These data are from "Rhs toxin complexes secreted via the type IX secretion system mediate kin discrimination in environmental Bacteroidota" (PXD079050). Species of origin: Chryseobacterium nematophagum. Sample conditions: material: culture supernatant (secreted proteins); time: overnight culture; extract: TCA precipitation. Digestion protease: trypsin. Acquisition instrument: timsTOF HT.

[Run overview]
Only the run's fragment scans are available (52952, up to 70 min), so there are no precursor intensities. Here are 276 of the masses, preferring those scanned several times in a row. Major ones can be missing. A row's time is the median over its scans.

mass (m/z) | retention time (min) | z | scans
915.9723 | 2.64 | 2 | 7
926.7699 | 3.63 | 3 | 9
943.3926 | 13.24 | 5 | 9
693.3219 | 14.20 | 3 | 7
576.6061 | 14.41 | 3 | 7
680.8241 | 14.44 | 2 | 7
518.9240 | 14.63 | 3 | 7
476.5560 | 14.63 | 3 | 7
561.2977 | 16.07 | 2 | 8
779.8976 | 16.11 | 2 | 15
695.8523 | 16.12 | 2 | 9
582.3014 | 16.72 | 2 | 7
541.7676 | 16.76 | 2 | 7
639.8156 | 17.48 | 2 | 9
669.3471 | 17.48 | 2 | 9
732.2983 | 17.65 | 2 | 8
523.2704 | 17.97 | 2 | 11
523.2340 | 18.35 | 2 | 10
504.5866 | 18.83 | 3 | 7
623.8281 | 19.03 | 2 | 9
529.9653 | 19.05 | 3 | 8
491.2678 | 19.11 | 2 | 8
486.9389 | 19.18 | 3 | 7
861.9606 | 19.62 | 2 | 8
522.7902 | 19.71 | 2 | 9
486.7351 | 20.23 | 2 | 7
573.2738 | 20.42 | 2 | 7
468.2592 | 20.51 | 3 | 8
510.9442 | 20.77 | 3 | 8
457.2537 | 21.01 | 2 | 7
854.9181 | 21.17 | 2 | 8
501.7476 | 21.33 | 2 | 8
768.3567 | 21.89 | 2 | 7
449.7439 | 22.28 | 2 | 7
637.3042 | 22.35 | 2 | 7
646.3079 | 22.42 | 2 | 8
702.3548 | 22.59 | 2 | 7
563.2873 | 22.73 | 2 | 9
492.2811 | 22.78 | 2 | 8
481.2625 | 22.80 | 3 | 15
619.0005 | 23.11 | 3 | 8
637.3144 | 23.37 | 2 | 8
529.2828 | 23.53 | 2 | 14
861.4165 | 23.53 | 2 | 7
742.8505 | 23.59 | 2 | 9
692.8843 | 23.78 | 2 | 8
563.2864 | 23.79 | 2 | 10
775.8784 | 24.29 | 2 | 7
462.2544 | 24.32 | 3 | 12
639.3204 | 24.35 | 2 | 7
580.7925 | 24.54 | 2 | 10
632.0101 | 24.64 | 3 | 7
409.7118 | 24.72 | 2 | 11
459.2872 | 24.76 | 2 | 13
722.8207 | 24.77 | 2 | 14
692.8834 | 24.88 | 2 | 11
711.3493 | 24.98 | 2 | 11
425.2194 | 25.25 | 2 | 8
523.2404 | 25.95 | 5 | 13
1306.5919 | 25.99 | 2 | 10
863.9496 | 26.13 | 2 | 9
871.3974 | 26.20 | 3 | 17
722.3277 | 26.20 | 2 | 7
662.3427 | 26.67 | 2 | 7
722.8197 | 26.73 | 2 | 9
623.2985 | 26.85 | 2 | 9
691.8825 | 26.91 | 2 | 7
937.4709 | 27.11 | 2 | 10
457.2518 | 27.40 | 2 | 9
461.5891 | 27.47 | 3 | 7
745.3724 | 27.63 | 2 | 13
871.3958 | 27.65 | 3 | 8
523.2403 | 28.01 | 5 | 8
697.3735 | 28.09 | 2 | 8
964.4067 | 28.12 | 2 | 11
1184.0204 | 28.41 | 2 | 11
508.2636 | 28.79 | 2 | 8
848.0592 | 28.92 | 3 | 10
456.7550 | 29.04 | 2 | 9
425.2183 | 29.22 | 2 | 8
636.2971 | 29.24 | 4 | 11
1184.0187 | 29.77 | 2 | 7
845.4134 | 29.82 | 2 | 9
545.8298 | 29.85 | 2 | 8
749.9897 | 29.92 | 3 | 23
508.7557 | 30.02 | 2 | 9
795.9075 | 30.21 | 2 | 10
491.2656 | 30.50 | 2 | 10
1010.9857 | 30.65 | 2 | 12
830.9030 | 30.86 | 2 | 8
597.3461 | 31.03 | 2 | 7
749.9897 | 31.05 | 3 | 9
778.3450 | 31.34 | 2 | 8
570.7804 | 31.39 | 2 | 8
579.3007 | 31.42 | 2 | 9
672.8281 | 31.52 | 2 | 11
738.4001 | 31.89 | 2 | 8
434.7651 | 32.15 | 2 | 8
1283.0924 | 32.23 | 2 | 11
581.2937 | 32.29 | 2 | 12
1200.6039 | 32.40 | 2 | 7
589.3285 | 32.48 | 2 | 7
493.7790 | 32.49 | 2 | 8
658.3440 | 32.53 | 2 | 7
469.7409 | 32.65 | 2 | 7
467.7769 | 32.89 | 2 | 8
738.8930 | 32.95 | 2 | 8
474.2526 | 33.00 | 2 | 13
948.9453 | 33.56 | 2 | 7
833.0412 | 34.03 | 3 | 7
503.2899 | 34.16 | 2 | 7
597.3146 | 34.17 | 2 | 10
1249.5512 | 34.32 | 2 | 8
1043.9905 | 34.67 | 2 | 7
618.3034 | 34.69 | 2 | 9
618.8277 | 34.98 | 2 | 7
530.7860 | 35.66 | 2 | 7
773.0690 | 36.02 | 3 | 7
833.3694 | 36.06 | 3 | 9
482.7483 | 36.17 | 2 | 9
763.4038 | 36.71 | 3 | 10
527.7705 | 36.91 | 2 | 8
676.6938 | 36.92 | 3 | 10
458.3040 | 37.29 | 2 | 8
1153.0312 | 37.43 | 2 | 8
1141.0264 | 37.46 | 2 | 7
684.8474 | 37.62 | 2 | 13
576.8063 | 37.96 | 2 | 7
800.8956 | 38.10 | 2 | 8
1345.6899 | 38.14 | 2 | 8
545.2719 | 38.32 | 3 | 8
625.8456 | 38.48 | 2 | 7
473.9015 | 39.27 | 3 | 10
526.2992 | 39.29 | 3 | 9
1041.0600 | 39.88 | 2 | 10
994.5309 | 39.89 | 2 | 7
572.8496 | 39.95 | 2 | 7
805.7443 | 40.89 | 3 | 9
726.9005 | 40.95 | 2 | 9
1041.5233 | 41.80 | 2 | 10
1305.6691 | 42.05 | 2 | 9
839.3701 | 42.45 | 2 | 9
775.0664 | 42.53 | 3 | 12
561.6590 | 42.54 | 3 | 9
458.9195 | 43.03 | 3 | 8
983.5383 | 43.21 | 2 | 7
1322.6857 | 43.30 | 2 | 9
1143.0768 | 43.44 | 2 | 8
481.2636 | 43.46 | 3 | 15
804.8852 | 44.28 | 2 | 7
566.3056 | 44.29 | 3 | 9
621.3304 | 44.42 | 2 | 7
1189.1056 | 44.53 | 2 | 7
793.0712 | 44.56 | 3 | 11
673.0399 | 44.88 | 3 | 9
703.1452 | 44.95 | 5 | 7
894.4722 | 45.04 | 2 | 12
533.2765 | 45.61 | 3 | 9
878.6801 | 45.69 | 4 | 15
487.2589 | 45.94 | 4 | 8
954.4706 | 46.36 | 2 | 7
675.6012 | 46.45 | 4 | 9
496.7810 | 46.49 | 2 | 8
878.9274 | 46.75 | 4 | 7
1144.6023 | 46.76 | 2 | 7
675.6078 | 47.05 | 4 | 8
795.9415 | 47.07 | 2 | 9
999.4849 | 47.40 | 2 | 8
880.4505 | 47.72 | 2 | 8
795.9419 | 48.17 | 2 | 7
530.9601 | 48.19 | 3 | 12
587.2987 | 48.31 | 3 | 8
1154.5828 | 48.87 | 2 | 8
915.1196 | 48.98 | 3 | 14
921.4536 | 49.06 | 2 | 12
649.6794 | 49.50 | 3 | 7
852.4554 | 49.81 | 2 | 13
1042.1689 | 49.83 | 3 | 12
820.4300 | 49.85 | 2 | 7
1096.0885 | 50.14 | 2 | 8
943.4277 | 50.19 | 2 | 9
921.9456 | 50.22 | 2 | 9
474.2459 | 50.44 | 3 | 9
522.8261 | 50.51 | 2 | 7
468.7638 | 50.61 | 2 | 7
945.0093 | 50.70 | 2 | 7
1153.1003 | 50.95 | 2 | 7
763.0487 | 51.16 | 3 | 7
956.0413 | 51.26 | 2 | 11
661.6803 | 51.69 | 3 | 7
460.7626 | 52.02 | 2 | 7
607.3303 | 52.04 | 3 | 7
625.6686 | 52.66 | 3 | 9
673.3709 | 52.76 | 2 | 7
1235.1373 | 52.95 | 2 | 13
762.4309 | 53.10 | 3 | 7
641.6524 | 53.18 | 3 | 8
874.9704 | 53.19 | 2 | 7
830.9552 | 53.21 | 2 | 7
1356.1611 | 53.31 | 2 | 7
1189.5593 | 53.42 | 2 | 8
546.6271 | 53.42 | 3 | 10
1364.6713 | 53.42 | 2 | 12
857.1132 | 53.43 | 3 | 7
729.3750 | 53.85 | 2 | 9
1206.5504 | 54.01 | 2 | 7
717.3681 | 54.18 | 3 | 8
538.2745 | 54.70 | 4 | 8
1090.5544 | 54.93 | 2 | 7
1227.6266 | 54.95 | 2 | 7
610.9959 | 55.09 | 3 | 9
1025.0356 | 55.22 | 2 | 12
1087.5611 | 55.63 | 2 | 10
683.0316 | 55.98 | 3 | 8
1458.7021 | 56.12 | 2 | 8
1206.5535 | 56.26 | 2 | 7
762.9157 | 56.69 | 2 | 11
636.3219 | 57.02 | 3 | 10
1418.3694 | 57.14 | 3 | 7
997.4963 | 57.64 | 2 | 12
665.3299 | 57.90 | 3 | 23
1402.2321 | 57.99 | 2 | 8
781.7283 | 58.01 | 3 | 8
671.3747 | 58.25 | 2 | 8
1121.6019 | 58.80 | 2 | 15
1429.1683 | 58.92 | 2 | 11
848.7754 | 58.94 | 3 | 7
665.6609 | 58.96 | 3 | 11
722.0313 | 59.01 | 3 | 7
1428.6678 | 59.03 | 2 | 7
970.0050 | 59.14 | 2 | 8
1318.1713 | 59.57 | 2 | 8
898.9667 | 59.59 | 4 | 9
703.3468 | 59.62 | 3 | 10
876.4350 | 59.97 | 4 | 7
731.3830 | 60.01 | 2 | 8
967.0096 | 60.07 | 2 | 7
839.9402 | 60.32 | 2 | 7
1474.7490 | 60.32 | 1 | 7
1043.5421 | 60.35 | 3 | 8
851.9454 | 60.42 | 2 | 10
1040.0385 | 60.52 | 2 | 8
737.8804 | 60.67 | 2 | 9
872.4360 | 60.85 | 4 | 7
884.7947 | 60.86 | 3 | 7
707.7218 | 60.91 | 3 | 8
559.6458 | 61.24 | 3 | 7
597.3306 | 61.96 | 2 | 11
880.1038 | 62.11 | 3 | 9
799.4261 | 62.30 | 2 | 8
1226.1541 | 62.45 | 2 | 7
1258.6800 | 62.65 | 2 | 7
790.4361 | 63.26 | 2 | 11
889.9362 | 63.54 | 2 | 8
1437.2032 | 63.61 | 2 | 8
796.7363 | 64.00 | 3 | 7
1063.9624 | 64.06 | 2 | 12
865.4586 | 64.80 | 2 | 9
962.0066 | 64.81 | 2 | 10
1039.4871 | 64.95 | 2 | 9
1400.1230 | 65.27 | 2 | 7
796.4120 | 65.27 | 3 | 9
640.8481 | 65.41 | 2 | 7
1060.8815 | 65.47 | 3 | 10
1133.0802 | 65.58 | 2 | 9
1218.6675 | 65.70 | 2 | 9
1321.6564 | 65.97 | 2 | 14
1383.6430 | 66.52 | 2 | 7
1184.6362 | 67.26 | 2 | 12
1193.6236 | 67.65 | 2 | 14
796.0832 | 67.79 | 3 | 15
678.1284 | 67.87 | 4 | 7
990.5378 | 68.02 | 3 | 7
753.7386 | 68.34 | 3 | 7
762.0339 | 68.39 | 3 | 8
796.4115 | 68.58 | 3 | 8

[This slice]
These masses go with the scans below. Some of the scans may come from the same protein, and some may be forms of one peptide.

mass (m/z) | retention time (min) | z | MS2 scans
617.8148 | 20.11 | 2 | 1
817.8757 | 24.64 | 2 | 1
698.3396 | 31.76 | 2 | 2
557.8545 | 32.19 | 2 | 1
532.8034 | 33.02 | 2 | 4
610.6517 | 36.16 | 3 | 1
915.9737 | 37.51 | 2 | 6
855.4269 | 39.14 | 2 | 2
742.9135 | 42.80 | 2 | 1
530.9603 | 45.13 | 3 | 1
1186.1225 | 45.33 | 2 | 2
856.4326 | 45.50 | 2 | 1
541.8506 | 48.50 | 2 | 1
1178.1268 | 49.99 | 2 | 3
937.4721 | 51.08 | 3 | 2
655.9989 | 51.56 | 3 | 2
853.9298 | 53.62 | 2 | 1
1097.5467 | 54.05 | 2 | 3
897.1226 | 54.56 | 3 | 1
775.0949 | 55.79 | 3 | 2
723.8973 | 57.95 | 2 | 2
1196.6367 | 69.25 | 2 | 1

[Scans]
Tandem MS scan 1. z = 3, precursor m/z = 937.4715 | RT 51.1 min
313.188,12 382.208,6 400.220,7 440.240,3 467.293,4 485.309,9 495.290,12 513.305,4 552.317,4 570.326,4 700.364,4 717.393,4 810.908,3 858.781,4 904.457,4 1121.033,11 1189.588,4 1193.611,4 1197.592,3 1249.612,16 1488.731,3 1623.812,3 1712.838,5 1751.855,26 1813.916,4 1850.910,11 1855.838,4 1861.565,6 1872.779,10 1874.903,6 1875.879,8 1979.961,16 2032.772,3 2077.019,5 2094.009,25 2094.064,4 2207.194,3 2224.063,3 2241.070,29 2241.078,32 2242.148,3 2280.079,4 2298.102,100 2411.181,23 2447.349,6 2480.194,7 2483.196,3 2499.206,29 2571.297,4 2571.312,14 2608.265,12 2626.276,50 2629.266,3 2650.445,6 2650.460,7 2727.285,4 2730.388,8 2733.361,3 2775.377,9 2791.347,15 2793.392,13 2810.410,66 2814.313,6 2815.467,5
Fragment matches: y15++ 810.908, y16 1751.855, y17 1850.910, y18 1979.961, y19 2094.009, y20 2241.070, y20++ 1121.033, y21 2298.102, y22 2411.181, y23++ 1249.612, y24 2626.276, b3 313.188, b4 400.220, b5 513.305, b6 570.326, b7 717.393, y20-NH3 2224.063, y21-H2O 2280.079, y23-H2O 2480.194, y24-H2O 2608.265, b4-H2O 382.208, b5-H2O 495.290, b6-H2O 552.317, b7-NH3 700.364, a5 485.309, parent 2810.410
Peptide call: ALQSLGFNEVMNNSLTSVKDETDAVK [probable]
Protein: Phenylalanine--tRNA ligase beta subunit (pheT, A0A3M7TGJ8)

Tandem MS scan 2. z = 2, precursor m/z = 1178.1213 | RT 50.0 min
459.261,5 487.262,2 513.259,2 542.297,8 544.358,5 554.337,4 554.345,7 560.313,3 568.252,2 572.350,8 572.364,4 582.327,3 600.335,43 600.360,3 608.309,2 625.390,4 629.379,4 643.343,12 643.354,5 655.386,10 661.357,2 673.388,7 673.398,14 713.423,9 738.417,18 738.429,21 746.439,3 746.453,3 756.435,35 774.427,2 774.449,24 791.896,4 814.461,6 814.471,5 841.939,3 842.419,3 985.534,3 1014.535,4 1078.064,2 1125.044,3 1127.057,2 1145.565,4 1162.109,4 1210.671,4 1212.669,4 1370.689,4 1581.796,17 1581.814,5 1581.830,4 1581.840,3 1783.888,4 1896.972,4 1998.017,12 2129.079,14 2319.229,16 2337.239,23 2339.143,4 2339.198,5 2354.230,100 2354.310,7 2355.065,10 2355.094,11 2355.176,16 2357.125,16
Fragment matches: y5 600.335, y6 713.423, y7 814.471, y9 1014.535, y11 1210.671, y12 1370.689, y14 1581.796, y15++ 841.939, y16 1783.888, y17 1896.972, y18 1998.017, y19 2129.079, b4 459.261, b5 572.350, b6 673.398, b7 774.449, b9 985.534, b10 1145.565, y5-H2O 582.327, b5-H2O 554.337, b6-H2O 655.386, b7-H2O 756.435, a7 746.453, int PNC[Carbamidomethyl]PV 568.252
Peptide call: IIMTLTTPNC[Carbamidomethyl]PVAETLPQEVK [confident]
Protein: SUF system Fe-S cluster assembly protein (D1632_02565, A0A3M7LFK1)

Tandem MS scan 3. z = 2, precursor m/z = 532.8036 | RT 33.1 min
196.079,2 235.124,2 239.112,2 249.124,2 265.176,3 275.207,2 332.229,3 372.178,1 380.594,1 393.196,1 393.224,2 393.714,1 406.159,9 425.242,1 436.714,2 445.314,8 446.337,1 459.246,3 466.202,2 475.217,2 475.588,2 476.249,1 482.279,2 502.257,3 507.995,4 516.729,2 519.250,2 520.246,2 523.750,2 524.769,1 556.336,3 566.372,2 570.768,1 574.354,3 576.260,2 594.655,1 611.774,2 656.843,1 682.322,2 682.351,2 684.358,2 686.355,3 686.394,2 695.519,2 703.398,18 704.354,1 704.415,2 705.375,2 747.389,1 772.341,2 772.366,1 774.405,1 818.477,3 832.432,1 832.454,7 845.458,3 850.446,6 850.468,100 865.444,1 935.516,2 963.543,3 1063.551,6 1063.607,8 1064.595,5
Fragment matches: y2 275.207, y3 332.229, y4 445.314, y5 574.354, y6 703.398, y7 850.468, y8 963.543, y8++ 482.279, y7-H2O 832.454, parent 1064.595, int EEL 372.178, int FEE 406.159
Peptide call: TIFEELGKK [likely] or TLFEELGKK [unlikely]
Protein: YaiO family outer membrane beta-barrel protein (yaiO, A0A3M7L7L2)

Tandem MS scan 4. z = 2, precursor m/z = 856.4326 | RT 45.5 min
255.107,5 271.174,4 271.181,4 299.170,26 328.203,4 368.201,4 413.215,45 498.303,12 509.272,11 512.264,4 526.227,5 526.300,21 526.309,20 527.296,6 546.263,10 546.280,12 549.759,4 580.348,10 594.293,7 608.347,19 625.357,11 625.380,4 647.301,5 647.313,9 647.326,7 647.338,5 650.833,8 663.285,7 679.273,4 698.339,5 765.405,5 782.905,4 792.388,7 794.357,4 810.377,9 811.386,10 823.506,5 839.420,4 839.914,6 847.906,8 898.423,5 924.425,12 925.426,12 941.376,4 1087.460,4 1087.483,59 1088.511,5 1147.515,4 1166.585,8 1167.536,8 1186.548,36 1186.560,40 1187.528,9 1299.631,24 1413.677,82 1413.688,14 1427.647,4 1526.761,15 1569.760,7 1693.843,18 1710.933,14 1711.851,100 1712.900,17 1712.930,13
Fragment matches: y4 546.263, y5 647.313, y6 810.377, y7 924.425, y8 1087.483, y9 1186.548, y10 1299.631, y11 1413.677, y12 1526.761, b3 299.170, b4 413.215, b5 526.300, b6 625.357, b10 1166.585, y11-H2O++ 698.339, b5-NH3 509.272, b6-NH3 608.347, a3 271.174, a5 498.303, parent-NH3++ 847.906, parent 1711.851, y7 13C 925.426
Peptide call: NAINIVYNYTHFDK [confident]
Protein: YaiO family outer membrane beta-barrel protein (yaiO, A0A3M7L7L2)

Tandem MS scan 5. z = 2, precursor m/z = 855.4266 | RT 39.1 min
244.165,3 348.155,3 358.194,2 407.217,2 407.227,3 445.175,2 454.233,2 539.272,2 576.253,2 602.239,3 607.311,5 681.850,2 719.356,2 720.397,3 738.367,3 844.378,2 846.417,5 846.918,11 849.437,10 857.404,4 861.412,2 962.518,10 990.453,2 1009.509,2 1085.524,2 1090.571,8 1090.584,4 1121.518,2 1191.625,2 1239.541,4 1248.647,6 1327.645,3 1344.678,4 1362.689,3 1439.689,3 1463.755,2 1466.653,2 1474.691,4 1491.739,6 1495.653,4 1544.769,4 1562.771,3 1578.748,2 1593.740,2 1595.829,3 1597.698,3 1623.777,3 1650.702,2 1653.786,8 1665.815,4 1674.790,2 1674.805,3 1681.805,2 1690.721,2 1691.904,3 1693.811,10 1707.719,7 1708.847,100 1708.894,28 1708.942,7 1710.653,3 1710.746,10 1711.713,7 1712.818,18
Fragment matches: y2 244.165, y3 407.227, y5 607.311, y6 720.397, y7 849.437, y8 962.518, y9 1090.584, y10 1191.625, y11 1248.647, y12 1362.689, y12++ 681.850, y13 1491.739, y14 1562.771, b3 348.155, b8 861.412, b9 990.453, y12-H2O 1344.678, y13-NH3 1474.691, y14-H2O 1544.769, b4-NH3 445.175, b8-NH3 844.378, b10-H2O 1085.524, parent-H2O++ 846.417, parent-NH3++ 846.918
Peptide call: FAENGTQIELEAYPK [confident]
Protein: YaiO family outer membrane beta-barrel protein (yaiO, A0A3M7L7L2)

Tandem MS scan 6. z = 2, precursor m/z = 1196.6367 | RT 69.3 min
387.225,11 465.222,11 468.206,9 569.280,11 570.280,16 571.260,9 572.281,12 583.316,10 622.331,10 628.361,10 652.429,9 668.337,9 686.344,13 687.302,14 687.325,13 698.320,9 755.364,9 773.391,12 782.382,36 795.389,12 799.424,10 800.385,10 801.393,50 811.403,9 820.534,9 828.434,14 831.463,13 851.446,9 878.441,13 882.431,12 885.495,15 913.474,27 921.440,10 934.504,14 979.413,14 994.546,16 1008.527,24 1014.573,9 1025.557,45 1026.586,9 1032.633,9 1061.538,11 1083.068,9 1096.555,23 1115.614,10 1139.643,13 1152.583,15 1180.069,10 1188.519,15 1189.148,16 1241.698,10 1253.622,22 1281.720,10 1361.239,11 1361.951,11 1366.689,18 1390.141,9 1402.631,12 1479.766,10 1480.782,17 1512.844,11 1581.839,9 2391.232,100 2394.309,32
Fragment matches: y5 569.280, y6 698.320, y7 811.403, y8 882.431, y11 1152.583, y12 1253.622, y13 1366.689, y14 1479.766, y20++ 1083.068, b5 572.281, b6 687.302, b7 800.385, b8 913.474, b10 1139.643, b15 1581.839, y4-NH3 465.222, b7-H2O 782.382
Peptide call: NISWADLLILTGNVALESMGFK [confident]
Protein: Catalase-peroxidase (katG, A0A3M7L902)

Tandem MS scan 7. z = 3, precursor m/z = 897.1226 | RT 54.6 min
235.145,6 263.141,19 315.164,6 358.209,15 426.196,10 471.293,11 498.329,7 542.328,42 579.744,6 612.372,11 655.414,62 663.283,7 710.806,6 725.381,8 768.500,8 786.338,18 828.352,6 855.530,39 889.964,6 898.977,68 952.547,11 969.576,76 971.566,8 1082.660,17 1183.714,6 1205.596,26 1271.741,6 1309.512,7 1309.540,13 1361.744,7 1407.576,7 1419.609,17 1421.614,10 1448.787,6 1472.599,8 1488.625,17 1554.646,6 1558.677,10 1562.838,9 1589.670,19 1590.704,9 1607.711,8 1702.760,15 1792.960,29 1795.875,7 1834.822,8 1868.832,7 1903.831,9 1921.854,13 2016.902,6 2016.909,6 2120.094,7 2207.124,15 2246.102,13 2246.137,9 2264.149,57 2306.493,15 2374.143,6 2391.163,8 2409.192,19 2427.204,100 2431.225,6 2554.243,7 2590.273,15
Fragment matches: y3 358.209, y4 471.293, y5 542.328, y6 655.414, y7 768.500, y8 855.530, y9 969.576, y10 1082.660, y11 1183.714, y19 2120.094, y20 2207.124, y21 2264.149, y22 2427.204, y23 2590.273, b2 263.141, b12 1419.609, b16 1834.822, b17 1921.854, y9-NH3 952.547, y21-H2O 2246.137, y22-H2O 2409.192, y22-NH3++ 1205.596, b13-H2O 1488.625, b14-H2O 1589.670, b15-H2O 1702.760, b17-H2O 1903.831, b18-H2O 2016.909, a2 235.145
Peptide call: VYYGSDNYKEAESTINSLLAINPK [confident]
Protein: YaiO family outer membrane beta-barrel protein (yaiO, A0A3M7L7L2)

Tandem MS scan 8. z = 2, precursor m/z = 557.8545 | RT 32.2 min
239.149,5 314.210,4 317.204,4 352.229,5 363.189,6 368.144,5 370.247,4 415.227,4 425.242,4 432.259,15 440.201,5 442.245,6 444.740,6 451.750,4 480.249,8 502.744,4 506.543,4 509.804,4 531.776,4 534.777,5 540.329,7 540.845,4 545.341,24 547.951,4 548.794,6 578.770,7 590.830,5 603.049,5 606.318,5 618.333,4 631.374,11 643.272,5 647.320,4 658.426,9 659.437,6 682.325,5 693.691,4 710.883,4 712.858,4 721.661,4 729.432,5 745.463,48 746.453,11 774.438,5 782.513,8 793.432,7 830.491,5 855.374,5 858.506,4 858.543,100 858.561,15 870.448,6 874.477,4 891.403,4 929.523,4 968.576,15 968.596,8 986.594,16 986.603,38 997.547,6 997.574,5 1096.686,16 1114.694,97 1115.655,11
Fragment matches: y4 432.259, y5 545.341, y6 658.426, y7 745.463, y8 858.543, y9 986.603, b3 370.247, b7 782.513, y4-NH3 415.227, y9-H2O 968.596, b2-H2O 239.149, parent 1114.694, int LSL 314.210
Peptide call: KQLSLLVTGR [confident]
Protein: Phenylalanine--tRNA ligase beta subunit (pheT, A0A3M7TGJ8)

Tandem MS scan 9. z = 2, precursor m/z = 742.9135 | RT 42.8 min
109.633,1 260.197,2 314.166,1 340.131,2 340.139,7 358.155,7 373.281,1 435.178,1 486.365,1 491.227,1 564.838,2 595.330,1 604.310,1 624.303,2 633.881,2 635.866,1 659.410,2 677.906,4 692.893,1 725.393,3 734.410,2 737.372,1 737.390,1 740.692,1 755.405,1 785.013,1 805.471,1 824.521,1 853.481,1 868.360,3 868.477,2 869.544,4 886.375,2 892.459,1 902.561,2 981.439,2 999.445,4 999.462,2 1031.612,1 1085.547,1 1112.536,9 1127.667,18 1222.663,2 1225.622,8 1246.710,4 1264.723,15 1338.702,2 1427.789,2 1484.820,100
Fragment matches: y2 260.197, y3 373.281, y4 486.365, y8 902.561, y10 1127.667, y11 1264.723, y12 1427.789, b3 358.155, b8 886.375, b9 999.445, b10 1112.536, b11 1225.622, b12 1338.702, y11-H2O 1246.710, b3-H2O 340.139, b8-H2O 868.360, b8-NH3++ 435.178, b9-H2O 981.439, b9-H2O++ 491.227, b11-H2O++ 604.310, parent 1484.820
Peptide call: GYHPQSESLLLLK [confident]
Protein: YaiO family outer membrane beta-barrel protein (yaiO, A0A3M7L7L2)

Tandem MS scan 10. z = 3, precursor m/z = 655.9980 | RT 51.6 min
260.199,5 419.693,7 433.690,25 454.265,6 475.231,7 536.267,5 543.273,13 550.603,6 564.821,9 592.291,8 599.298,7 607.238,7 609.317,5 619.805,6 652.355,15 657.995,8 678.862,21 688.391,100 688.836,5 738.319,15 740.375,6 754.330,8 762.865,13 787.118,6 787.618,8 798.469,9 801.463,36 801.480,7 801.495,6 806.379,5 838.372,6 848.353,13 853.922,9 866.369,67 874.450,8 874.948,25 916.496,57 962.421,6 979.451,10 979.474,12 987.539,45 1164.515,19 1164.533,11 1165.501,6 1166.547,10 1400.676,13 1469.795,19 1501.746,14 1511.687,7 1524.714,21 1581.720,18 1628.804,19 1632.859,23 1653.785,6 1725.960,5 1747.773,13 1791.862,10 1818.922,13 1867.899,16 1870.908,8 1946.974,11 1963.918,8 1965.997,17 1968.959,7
Fragment matches: y2 260.199, y6 688.391, y7 801.480, y8 916.496, y9 987.539, y15++ 853.922, b6 738.319, b7 866.369, b7++ 433.690, b8 979.451, b10 1165.501, b7-H2O 848.353, b8-NH3 962.421, a7 838.372, parent 1965.997
Peptide call: MKFTDDQIADIGEEIIK [confident]
Protein: SUF system Fe-S cluster assembly protein (D1632_02565, A0A3M7LFK1)

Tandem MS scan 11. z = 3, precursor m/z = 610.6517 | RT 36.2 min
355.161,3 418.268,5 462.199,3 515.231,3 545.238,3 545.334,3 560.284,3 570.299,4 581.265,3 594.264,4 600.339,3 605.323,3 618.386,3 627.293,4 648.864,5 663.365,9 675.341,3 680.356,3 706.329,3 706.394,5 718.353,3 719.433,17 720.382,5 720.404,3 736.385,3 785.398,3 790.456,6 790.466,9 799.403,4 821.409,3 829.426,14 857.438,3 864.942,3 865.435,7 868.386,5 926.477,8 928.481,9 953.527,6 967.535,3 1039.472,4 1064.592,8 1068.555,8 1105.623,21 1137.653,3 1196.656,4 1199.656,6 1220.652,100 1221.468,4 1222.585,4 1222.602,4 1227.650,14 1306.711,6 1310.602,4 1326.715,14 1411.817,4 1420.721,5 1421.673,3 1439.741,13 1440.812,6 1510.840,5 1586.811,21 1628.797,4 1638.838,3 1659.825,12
Fragment matches: y4 418.268, y6 618.386, y7 719.433, y8 790.466, y9 953.527, y10 1068.555, y11 1196.656, y13 1439.741, y13++ 720.382, y14 1586.811, y15++ 829.426, y16++ 864.942, y12-H2O 1306.711, y14-NH3++ 785.398, int AFDQ 462.199
Peptide call: TAAFDQKDYATSISLAK [confident]
Protein: YaiO family outer membrane beta-barrel protein (yaiO, A0A3M7L7L2)

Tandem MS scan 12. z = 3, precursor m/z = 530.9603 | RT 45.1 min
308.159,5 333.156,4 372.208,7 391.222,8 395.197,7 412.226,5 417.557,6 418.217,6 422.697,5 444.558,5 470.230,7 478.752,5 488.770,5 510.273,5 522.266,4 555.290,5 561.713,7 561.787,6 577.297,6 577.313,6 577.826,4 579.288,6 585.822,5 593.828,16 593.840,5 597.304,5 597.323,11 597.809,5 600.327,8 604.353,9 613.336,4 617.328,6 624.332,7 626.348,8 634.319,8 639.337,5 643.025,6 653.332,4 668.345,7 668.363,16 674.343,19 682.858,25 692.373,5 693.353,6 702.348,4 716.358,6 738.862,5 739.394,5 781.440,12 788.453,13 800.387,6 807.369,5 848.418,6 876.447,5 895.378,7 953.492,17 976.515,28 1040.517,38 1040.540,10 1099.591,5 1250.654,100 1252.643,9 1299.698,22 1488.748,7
Fragment matches: y4 597.323, y5 668.363, y6 781.440, y6++ 391.222, y8 953.492, y9 1040.517, y10++ 577.313, y11 1250.654, y11+++ 417.557, y12++ 682.858, y13++ 739.394, y11-NH3++ 617.328, y12-NH3++ 674.343, int PLSGD 470.230
Peptide call: LLNPLSGDLAFM[Oxidation]RK [confident]
Protein: Phenylalanine--tRNA ligase beta subunit (pheT, A0A3M7TGJ8)

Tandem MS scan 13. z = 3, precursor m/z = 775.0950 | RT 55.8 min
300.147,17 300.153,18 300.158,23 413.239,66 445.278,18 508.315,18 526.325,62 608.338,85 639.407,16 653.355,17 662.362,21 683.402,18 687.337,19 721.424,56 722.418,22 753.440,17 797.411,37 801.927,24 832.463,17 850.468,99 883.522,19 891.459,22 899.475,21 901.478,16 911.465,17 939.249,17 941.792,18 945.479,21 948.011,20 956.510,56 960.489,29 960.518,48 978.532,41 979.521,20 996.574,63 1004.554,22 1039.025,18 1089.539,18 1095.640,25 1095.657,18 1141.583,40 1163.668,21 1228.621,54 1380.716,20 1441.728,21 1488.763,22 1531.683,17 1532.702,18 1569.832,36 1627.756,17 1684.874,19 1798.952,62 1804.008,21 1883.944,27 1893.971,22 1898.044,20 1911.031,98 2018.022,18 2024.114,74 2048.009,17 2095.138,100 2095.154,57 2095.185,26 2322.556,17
Fragment matches: y4 445.278, y5 608.338, y6 721.424, y7 850.468, y8 978.532, y9 1141.583, y10 1228.621, y12 1441.728, y13 1569.832, y14 1684.874, y15++ 899.475, y16 1911.031, y17 2024.114, y18 2095.138, b3 300.153, b4 413.239, b5 526.325, b6 639.407, b9 996.574, b10 1095.640, b14++ 801.927, y7-H2O 832.463, y8-H2O 960.518, y16-NH3 1893.971, b5-H2O 508.315
Peptide call: DLALLIDKNVSYQELYQVAK [confident]
Protein: Phenylalanine--tRNA ligase beta subunit (pheT, A0A3M7TGJ8)

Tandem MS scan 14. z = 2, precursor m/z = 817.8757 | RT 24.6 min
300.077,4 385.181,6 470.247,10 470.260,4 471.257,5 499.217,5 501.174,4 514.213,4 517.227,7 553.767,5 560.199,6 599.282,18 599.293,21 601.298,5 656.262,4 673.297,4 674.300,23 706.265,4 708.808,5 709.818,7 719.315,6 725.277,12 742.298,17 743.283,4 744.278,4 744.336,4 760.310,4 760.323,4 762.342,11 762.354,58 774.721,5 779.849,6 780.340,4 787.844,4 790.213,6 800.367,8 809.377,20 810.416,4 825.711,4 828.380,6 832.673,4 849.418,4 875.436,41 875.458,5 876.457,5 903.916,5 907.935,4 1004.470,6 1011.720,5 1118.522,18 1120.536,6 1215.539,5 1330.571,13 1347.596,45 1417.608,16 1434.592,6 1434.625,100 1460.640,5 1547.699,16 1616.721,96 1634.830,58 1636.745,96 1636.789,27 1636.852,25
Fragment matches: y4 470.247, y5 599.293, y6 762.354, y7 875.436, y8 1004.470, y9 1118.522, y11 1347.596, y11++ 674.300, y12 1434.625, y13 1547.699, b5 517.227, b7 760.310, b13 1460.640, y6-H2O 744.336, y10-H2O 1215.539, y11-NH3 1330.571, y12-NH3 1417.608, y12-H2O++ 708.808, b5-H2O 499.217, b7-H2O 742.298, b7-NH3 743.283
Peptide call: SISNDNELYEGTHR [confident]
Protein: Catalase-peroxidase (katG, A0A3M7L902)

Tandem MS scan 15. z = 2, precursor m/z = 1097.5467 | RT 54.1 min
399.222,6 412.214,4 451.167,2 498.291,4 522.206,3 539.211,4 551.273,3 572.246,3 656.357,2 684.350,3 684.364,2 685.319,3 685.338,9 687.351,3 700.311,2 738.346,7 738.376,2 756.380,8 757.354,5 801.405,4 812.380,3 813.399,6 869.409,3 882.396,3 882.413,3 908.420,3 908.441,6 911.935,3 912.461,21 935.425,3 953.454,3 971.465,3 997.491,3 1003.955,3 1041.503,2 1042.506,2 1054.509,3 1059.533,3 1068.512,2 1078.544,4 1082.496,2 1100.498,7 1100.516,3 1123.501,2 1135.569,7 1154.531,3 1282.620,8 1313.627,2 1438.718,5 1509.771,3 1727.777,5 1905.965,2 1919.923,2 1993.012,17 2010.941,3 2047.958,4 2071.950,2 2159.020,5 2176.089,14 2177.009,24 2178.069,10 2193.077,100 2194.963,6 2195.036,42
Fragment matches: y5 551.273, y9 908.441, y11 1078.544, y12 1135.569, y13 1282.620, y15 1438.718, y16 1509.771, y20 1993.012, b4 412.214, b5 572.246, b6 685.338, b7 756.380, b8 813.399, b9 912.461, b10 1059.533, b21 2047.958, b7-H2O 738.346, b10-H2O 1041.503, b10-NH3 1042.506
Peptide call: SNPLC[Carbamidomethyl]IAGVFGGINSGVSSETK [confident]
Protein: Phenylalanine--tRNA ligase beta subunit (pheT, A0A3M7TGJ8)

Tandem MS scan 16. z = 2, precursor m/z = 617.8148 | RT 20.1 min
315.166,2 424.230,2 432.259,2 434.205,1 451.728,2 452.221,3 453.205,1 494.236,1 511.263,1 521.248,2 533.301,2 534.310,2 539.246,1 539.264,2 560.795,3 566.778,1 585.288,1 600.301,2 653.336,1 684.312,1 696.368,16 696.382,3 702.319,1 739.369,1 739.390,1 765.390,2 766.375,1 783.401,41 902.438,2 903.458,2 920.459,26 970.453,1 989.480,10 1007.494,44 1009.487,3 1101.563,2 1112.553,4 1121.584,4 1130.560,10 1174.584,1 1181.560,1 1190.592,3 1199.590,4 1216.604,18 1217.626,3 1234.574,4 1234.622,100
Fragment matches: y4 432.259, y5 533.301, y6 696.368, y7 783.401, y8 920.459, y9 1007.494, y10++ 560.795, b3 315.166, b4 452.221, b5 539.264, b6 702.319, y7-H2O 765.390, y7-NH3 766.375, y8-H2O 902.438, y8-H2O++ 451.728, y9-H2O 989.480, b5-H2O 521.248, b6-H2O 684.312, a4 424.230, a5 511.263, parent 1234.622
Peptide call: NISHSYTGTVR [confident]
Protein: YaiO family outer membrane beta-barrel protein (yaiO, A0A3M7L7L2)

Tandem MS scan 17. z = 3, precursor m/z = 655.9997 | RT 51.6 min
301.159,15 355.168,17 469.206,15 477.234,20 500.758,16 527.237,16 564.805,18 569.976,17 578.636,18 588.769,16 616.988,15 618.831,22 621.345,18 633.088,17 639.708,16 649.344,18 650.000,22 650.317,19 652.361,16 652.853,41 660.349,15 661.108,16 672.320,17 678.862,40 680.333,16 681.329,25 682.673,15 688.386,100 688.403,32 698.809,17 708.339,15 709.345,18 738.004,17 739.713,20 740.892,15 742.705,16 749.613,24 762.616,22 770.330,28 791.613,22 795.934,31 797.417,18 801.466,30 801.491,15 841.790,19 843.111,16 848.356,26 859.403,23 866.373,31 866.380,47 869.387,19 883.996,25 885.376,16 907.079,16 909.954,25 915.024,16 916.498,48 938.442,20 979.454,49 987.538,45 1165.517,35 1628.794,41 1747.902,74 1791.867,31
The same precursor as scan 10 and at about the same time. Recurring here: scan 10's b7, b8, b10, y6, y7, y8 and y9.
Fragment matches: y6 688.386, y7 801.466, y8 916.498, y9 987.538, b7 866.373, b8 979.454, b10 1165.517, b7-H2O 848.356, parent-H2O+++ 650.000, parent-NH3+++ 650.317
Peptide call: MKFTDDQIADIGEEIIK [probable]
Protein: SUF system Fe-S cluster assembly protein (D1632_02565, A0A3M7LFK1)

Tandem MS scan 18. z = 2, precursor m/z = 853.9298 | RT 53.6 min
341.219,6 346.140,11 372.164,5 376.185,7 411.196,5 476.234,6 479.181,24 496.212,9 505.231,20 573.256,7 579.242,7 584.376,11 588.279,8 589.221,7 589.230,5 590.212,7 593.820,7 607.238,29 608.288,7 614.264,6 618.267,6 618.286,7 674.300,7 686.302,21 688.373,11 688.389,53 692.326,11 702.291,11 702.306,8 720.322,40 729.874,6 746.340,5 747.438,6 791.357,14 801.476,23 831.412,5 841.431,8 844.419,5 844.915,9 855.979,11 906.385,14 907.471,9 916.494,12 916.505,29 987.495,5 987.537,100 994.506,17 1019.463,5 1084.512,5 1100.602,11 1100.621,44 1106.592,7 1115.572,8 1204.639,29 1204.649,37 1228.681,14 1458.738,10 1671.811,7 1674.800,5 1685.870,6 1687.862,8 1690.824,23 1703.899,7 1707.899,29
Against scan 10, the neutral mass is about 259.13 Da lighter. Recurring here: scan 10's y6, y7, y8 and y9. Moved by the same mass: scan 10's b6 to 479.181 (b4 here), b7 to 607.238 (b5 here), b8 to 720.322 (b6 here), b10 to 906.385 (b8 here).
Fragment matches: y6 688.389, y7 801.476, y8 916.494, y9 987.537, y10 1100.621, y11 1228.681, y13 1458.738, y13++ 729.874, b4 479.181, b5 607.238, b6 720.322, b7 791.357, b8 906.385, b9 1019.463, b3-H2O 346.140, b5-H2O 589.221, b5-NH3 590.212, b6-H2O 702.306, a5 579.242, a6 692.326, parent-H2O++ 844.915
Peptide call: FTDDQIADIGEEIIK [confident]
Protein: SUF system Fe-S cluster assembly protein (D1632_02565, A0A3M7LFK1)

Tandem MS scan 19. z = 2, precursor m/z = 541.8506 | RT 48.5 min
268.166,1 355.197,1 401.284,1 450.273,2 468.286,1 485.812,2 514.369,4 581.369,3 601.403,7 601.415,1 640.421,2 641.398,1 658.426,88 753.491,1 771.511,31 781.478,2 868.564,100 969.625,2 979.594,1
Fragment matches: y3 401.284, y4 514.369, y5 601.403, y6 658.426, y7 771.511, y8 868.564, y9 969.625, y6-H2O 640.421, y6-NH3 641.398, y7-H2O 753.491, int PIG 268.166, int PIGS 355.197, int PIGSII 581.369
Peptide call: ITPIGSIILR [confident]
Protein: YaiO family outer membrane beta-barrel protein (yaiO, A0A3M7L7L2)

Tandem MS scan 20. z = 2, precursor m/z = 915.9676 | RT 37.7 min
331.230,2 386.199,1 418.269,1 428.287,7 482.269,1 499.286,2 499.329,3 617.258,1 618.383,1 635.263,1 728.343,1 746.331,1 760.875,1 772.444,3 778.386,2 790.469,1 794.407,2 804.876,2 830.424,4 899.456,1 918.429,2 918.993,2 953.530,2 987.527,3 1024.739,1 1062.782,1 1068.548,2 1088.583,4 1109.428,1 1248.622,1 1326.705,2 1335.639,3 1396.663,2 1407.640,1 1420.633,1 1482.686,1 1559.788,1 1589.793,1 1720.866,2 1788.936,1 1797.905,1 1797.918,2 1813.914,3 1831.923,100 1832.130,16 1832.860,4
Relative to scan 11, the neutral mass is about 0.99 Da heavier. Recurring here: scan 11's y4, y6, y8, y9 and y10.
Fragment matches: y3 331.230, y4 418.269, y6 618.383, y8 790.469, y9 953.530, y10 1068.548, y14++ 794.407, b6 635.263, y8-H2O 772.444, b6-H2O 617.258, b7-NH3 746.331, b14-H2O 1482.686
Peptide call: TAAFDQ[Deamidated]KDYATSISLAK [likely]
Protein: YaiO family outer membrane beta-barrel protein (yaiO, A0A3M7L7L2), if the peptide is right

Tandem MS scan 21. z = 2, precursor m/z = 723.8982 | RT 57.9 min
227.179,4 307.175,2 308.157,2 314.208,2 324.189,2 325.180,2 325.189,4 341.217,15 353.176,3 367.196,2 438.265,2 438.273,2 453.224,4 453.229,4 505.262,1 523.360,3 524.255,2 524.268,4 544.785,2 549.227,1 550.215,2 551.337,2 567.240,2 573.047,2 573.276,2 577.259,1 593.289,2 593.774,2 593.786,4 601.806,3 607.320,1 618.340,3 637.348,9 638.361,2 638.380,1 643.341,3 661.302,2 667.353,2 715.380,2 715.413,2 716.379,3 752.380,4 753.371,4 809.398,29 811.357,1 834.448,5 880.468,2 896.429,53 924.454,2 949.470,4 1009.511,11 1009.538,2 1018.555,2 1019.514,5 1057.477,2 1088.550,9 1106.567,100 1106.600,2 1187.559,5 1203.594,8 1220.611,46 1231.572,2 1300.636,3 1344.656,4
Compared with scan 12, this peptide measures about 144.08 Da lighter. Moved by the same mass, divided by the ion's charge: that scan's y6 to 637.348 (y5 here), y8 to 809.398 (y7 here), y9 to 896.429 (y8 here), y10++ to 505.262 (y9++ here), y11 to 1106.567 (y10 here).
Fragment matches: y3 453.229, y4 524.268, y5 637.348, y6 752.380, y7 809.398, y8 896.429, y9 1009.511, y9++ 505.262, y10 1106.567, y11 1220.611, y12++ 667.353, b2 227.179, b3 341.217, b4 438.273, b6 638.380, y10-H2O 1088.550, y10-H2O++ 544.785, y11-NH3 1203.594, y11-H2O++ 601.806, b3-NH3 324.189, parent-NH3++ 715.380, int LNP 325.189
Peptide call: LLNPLSGDLAFMR [confident]
Protein: Phenylalanine--tRNA ligase beta subunit (pheT, A0A3M7TGJ8)

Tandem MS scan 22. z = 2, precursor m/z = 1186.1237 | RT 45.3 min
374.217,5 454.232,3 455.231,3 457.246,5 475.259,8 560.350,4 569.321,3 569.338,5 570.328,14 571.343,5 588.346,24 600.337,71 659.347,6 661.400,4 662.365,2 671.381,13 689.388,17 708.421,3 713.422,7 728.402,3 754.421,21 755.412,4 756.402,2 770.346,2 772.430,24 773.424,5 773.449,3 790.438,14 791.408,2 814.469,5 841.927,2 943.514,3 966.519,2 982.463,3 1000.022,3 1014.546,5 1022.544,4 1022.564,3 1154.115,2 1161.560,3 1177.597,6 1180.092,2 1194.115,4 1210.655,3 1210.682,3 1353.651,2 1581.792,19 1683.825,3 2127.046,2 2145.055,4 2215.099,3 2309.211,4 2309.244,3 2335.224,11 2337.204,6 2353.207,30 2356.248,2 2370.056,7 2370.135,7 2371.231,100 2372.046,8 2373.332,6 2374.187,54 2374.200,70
Compared with scan 2, this peptide measures about 16.00 Da heavier. Recurring here: scan 2's y5, y6, y7, y9, y11, y14 and y15++. Moved by the same mass: scan 2's b4 to 475.259, b5 to 588.346, b6 to 689.388, b7 to 790.438, b10 to 1161.560.
Fragment matches: y5 600.337, y6 713.422, y7 814.469, y8 943.514, y9 1014.546, y11 1210.655, y14 1581.792, y14++ 791.408, y15++ 841.927, y19 2145.055, b3 374.217, b4 475.259, b5 588.346, b6 689.388, b7 790.438, b10 1161.560, y19-H2O 2127.046, b4-H2O 457.246, b5-H2O 570.328, b6-H2O 671.381, b7-H2O 772.430, a5 560.350, a6 661.400, parent-CH4SO++ 1154.115, parent-NH3++ 1177.597, parent 2371.231, int PQEV 454.232
Peptide call: IIM[Oxidation]TLTTPNC[Carbamidomethyl]PVAETLPQEVK [confident]
Protein: SUF system Fe-S cluster assembly protein (D1632_02565, A0A3M7LFK1)

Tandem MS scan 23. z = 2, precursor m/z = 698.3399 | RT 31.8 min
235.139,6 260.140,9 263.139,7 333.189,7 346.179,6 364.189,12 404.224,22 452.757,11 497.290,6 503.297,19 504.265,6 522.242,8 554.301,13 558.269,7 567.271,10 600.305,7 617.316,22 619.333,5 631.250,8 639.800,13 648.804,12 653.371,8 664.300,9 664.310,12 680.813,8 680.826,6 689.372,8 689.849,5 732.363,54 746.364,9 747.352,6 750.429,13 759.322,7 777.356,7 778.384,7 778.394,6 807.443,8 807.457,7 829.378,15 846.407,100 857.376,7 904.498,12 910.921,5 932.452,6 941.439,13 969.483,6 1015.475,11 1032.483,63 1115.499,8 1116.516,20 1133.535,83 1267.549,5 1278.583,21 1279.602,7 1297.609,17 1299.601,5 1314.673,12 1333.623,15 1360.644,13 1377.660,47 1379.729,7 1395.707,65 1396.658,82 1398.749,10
Fragment matches: y3 333.189, y4 404.224, y5 503.297, y7 732.363, y8 846.407, y9 1032.483, y10 1133.535, y10++ 567.271, y11++ 648.804, b2 263.139, b3 364.189, b5 664.310, y6-H2O 600.305, y8-NH3 829.378, y10-NH3 1116.516, y10-H2O++ 558.269, y11-H2O 1278.583, y11-H2O++ 639.800, b3-H2O 346.179
Peptide call: VYTWNNDVASAR [confident]
Protein: YaiO family outer membrane beta-barrel protein (yaiO, A0A3M7L7L2)

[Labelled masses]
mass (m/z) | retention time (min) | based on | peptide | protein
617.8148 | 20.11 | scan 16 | NISHSYTGTVR | yaiO
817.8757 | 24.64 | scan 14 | SISNDNELYEGTHR | katG
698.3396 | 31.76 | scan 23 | VYTWNNDVASAR | yaiO
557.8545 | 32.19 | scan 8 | KQLSLLVTGR | pheT
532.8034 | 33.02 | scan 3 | TIFEELGKK (I or L uncertain) | yaiO
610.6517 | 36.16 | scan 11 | TAAFDQKDYATSISLAK | yaiO
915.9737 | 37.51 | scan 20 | TAAFDQ[Deamidated]KDYATSISLAK (uncertain) | yaiO, if the peptide is right
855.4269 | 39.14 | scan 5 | FAENGTQIELEAYPK | yaiO
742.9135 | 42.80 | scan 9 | GYHPQSESLLLLK | yaiO
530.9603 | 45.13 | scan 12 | LLNPLSGDLAFM[Oxidation]RK | pheT
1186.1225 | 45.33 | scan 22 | IIM[Oxidation]TLTTPNC[Carbamidomethyl]PVAETLPQEVK | SUF system Fe-S cluster assembly protein (A0A3M7LFK1)
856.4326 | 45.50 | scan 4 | NAINIVYNYTHFDK | yaiO
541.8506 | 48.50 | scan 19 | ITPIGSIILR | yaiO
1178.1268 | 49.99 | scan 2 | IIMTLTTPNC[Carbamidomethyl]PVAETLPQEVK | SUF system Fe-S cluster assembly protein (A0A3M7LFK1)
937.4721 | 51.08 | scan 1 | ALQSLGFNEVMNNSLTSVKDETDAVK | pheT
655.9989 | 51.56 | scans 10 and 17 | MKFTDDQIADIGEEIIK | SUF system Fe-S cluster assembly protein (A0A3M7LFK1)
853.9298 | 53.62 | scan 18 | FTDDQIADIGEEIIK | SUF system Fe-S cluster assembly protein (A0A3M7LFK1)
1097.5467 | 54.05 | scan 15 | SNPLC[Carbamidomethyl]IAGVFGGINSGVSSETK | pheT
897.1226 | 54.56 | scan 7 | VYYGSDNYKEAESTINSLLAINPK | yaiO
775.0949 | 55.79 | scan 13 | DLALLIDKNVSYQELYQVAK | pheT
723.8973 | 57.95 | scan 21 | LLNPLSGDLAFMR | pheT
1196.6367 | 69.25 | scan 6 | NISWADLLILTGNVALESMGFK | katG

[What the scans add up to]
- Scans 1, 8, 12, 13, 15 and 21: 6 peptides of Phenylalanine--tRNA ligase beta subunit (pheT, A0A3M7TGJ8). These scans cover residues 323-344, 517-556, 596-605 and 714-733 of its 800 residues.
- Scans 2, 10, 17, 18 and 22: 3 peptides of SUF system Fe-S cluster assembly protein (D1632_02565, A0A3M7LFK1). These scans cover residues 1-17 and 50-70 of its 108 residues.
- Scans 3, 4, 5, 7, 9, 11, 16, 19 and 23: 9 peptides of YaiO family outer membrane beta-barrel protein (yaiO, A0A3M7L7L2). These scans cover residues 34-50, 69-89, 122-134, 137-160, 178-191, 207-216, 223-237 and 317-327 of its 411 residues. Scan 20 may belong here too.
- Scans 6 and 14: 2 peptides of Catalase-peroxidase (katG, A0A3M7L902). These scans cover residues 153-174 and 688-701 of its 759 residues.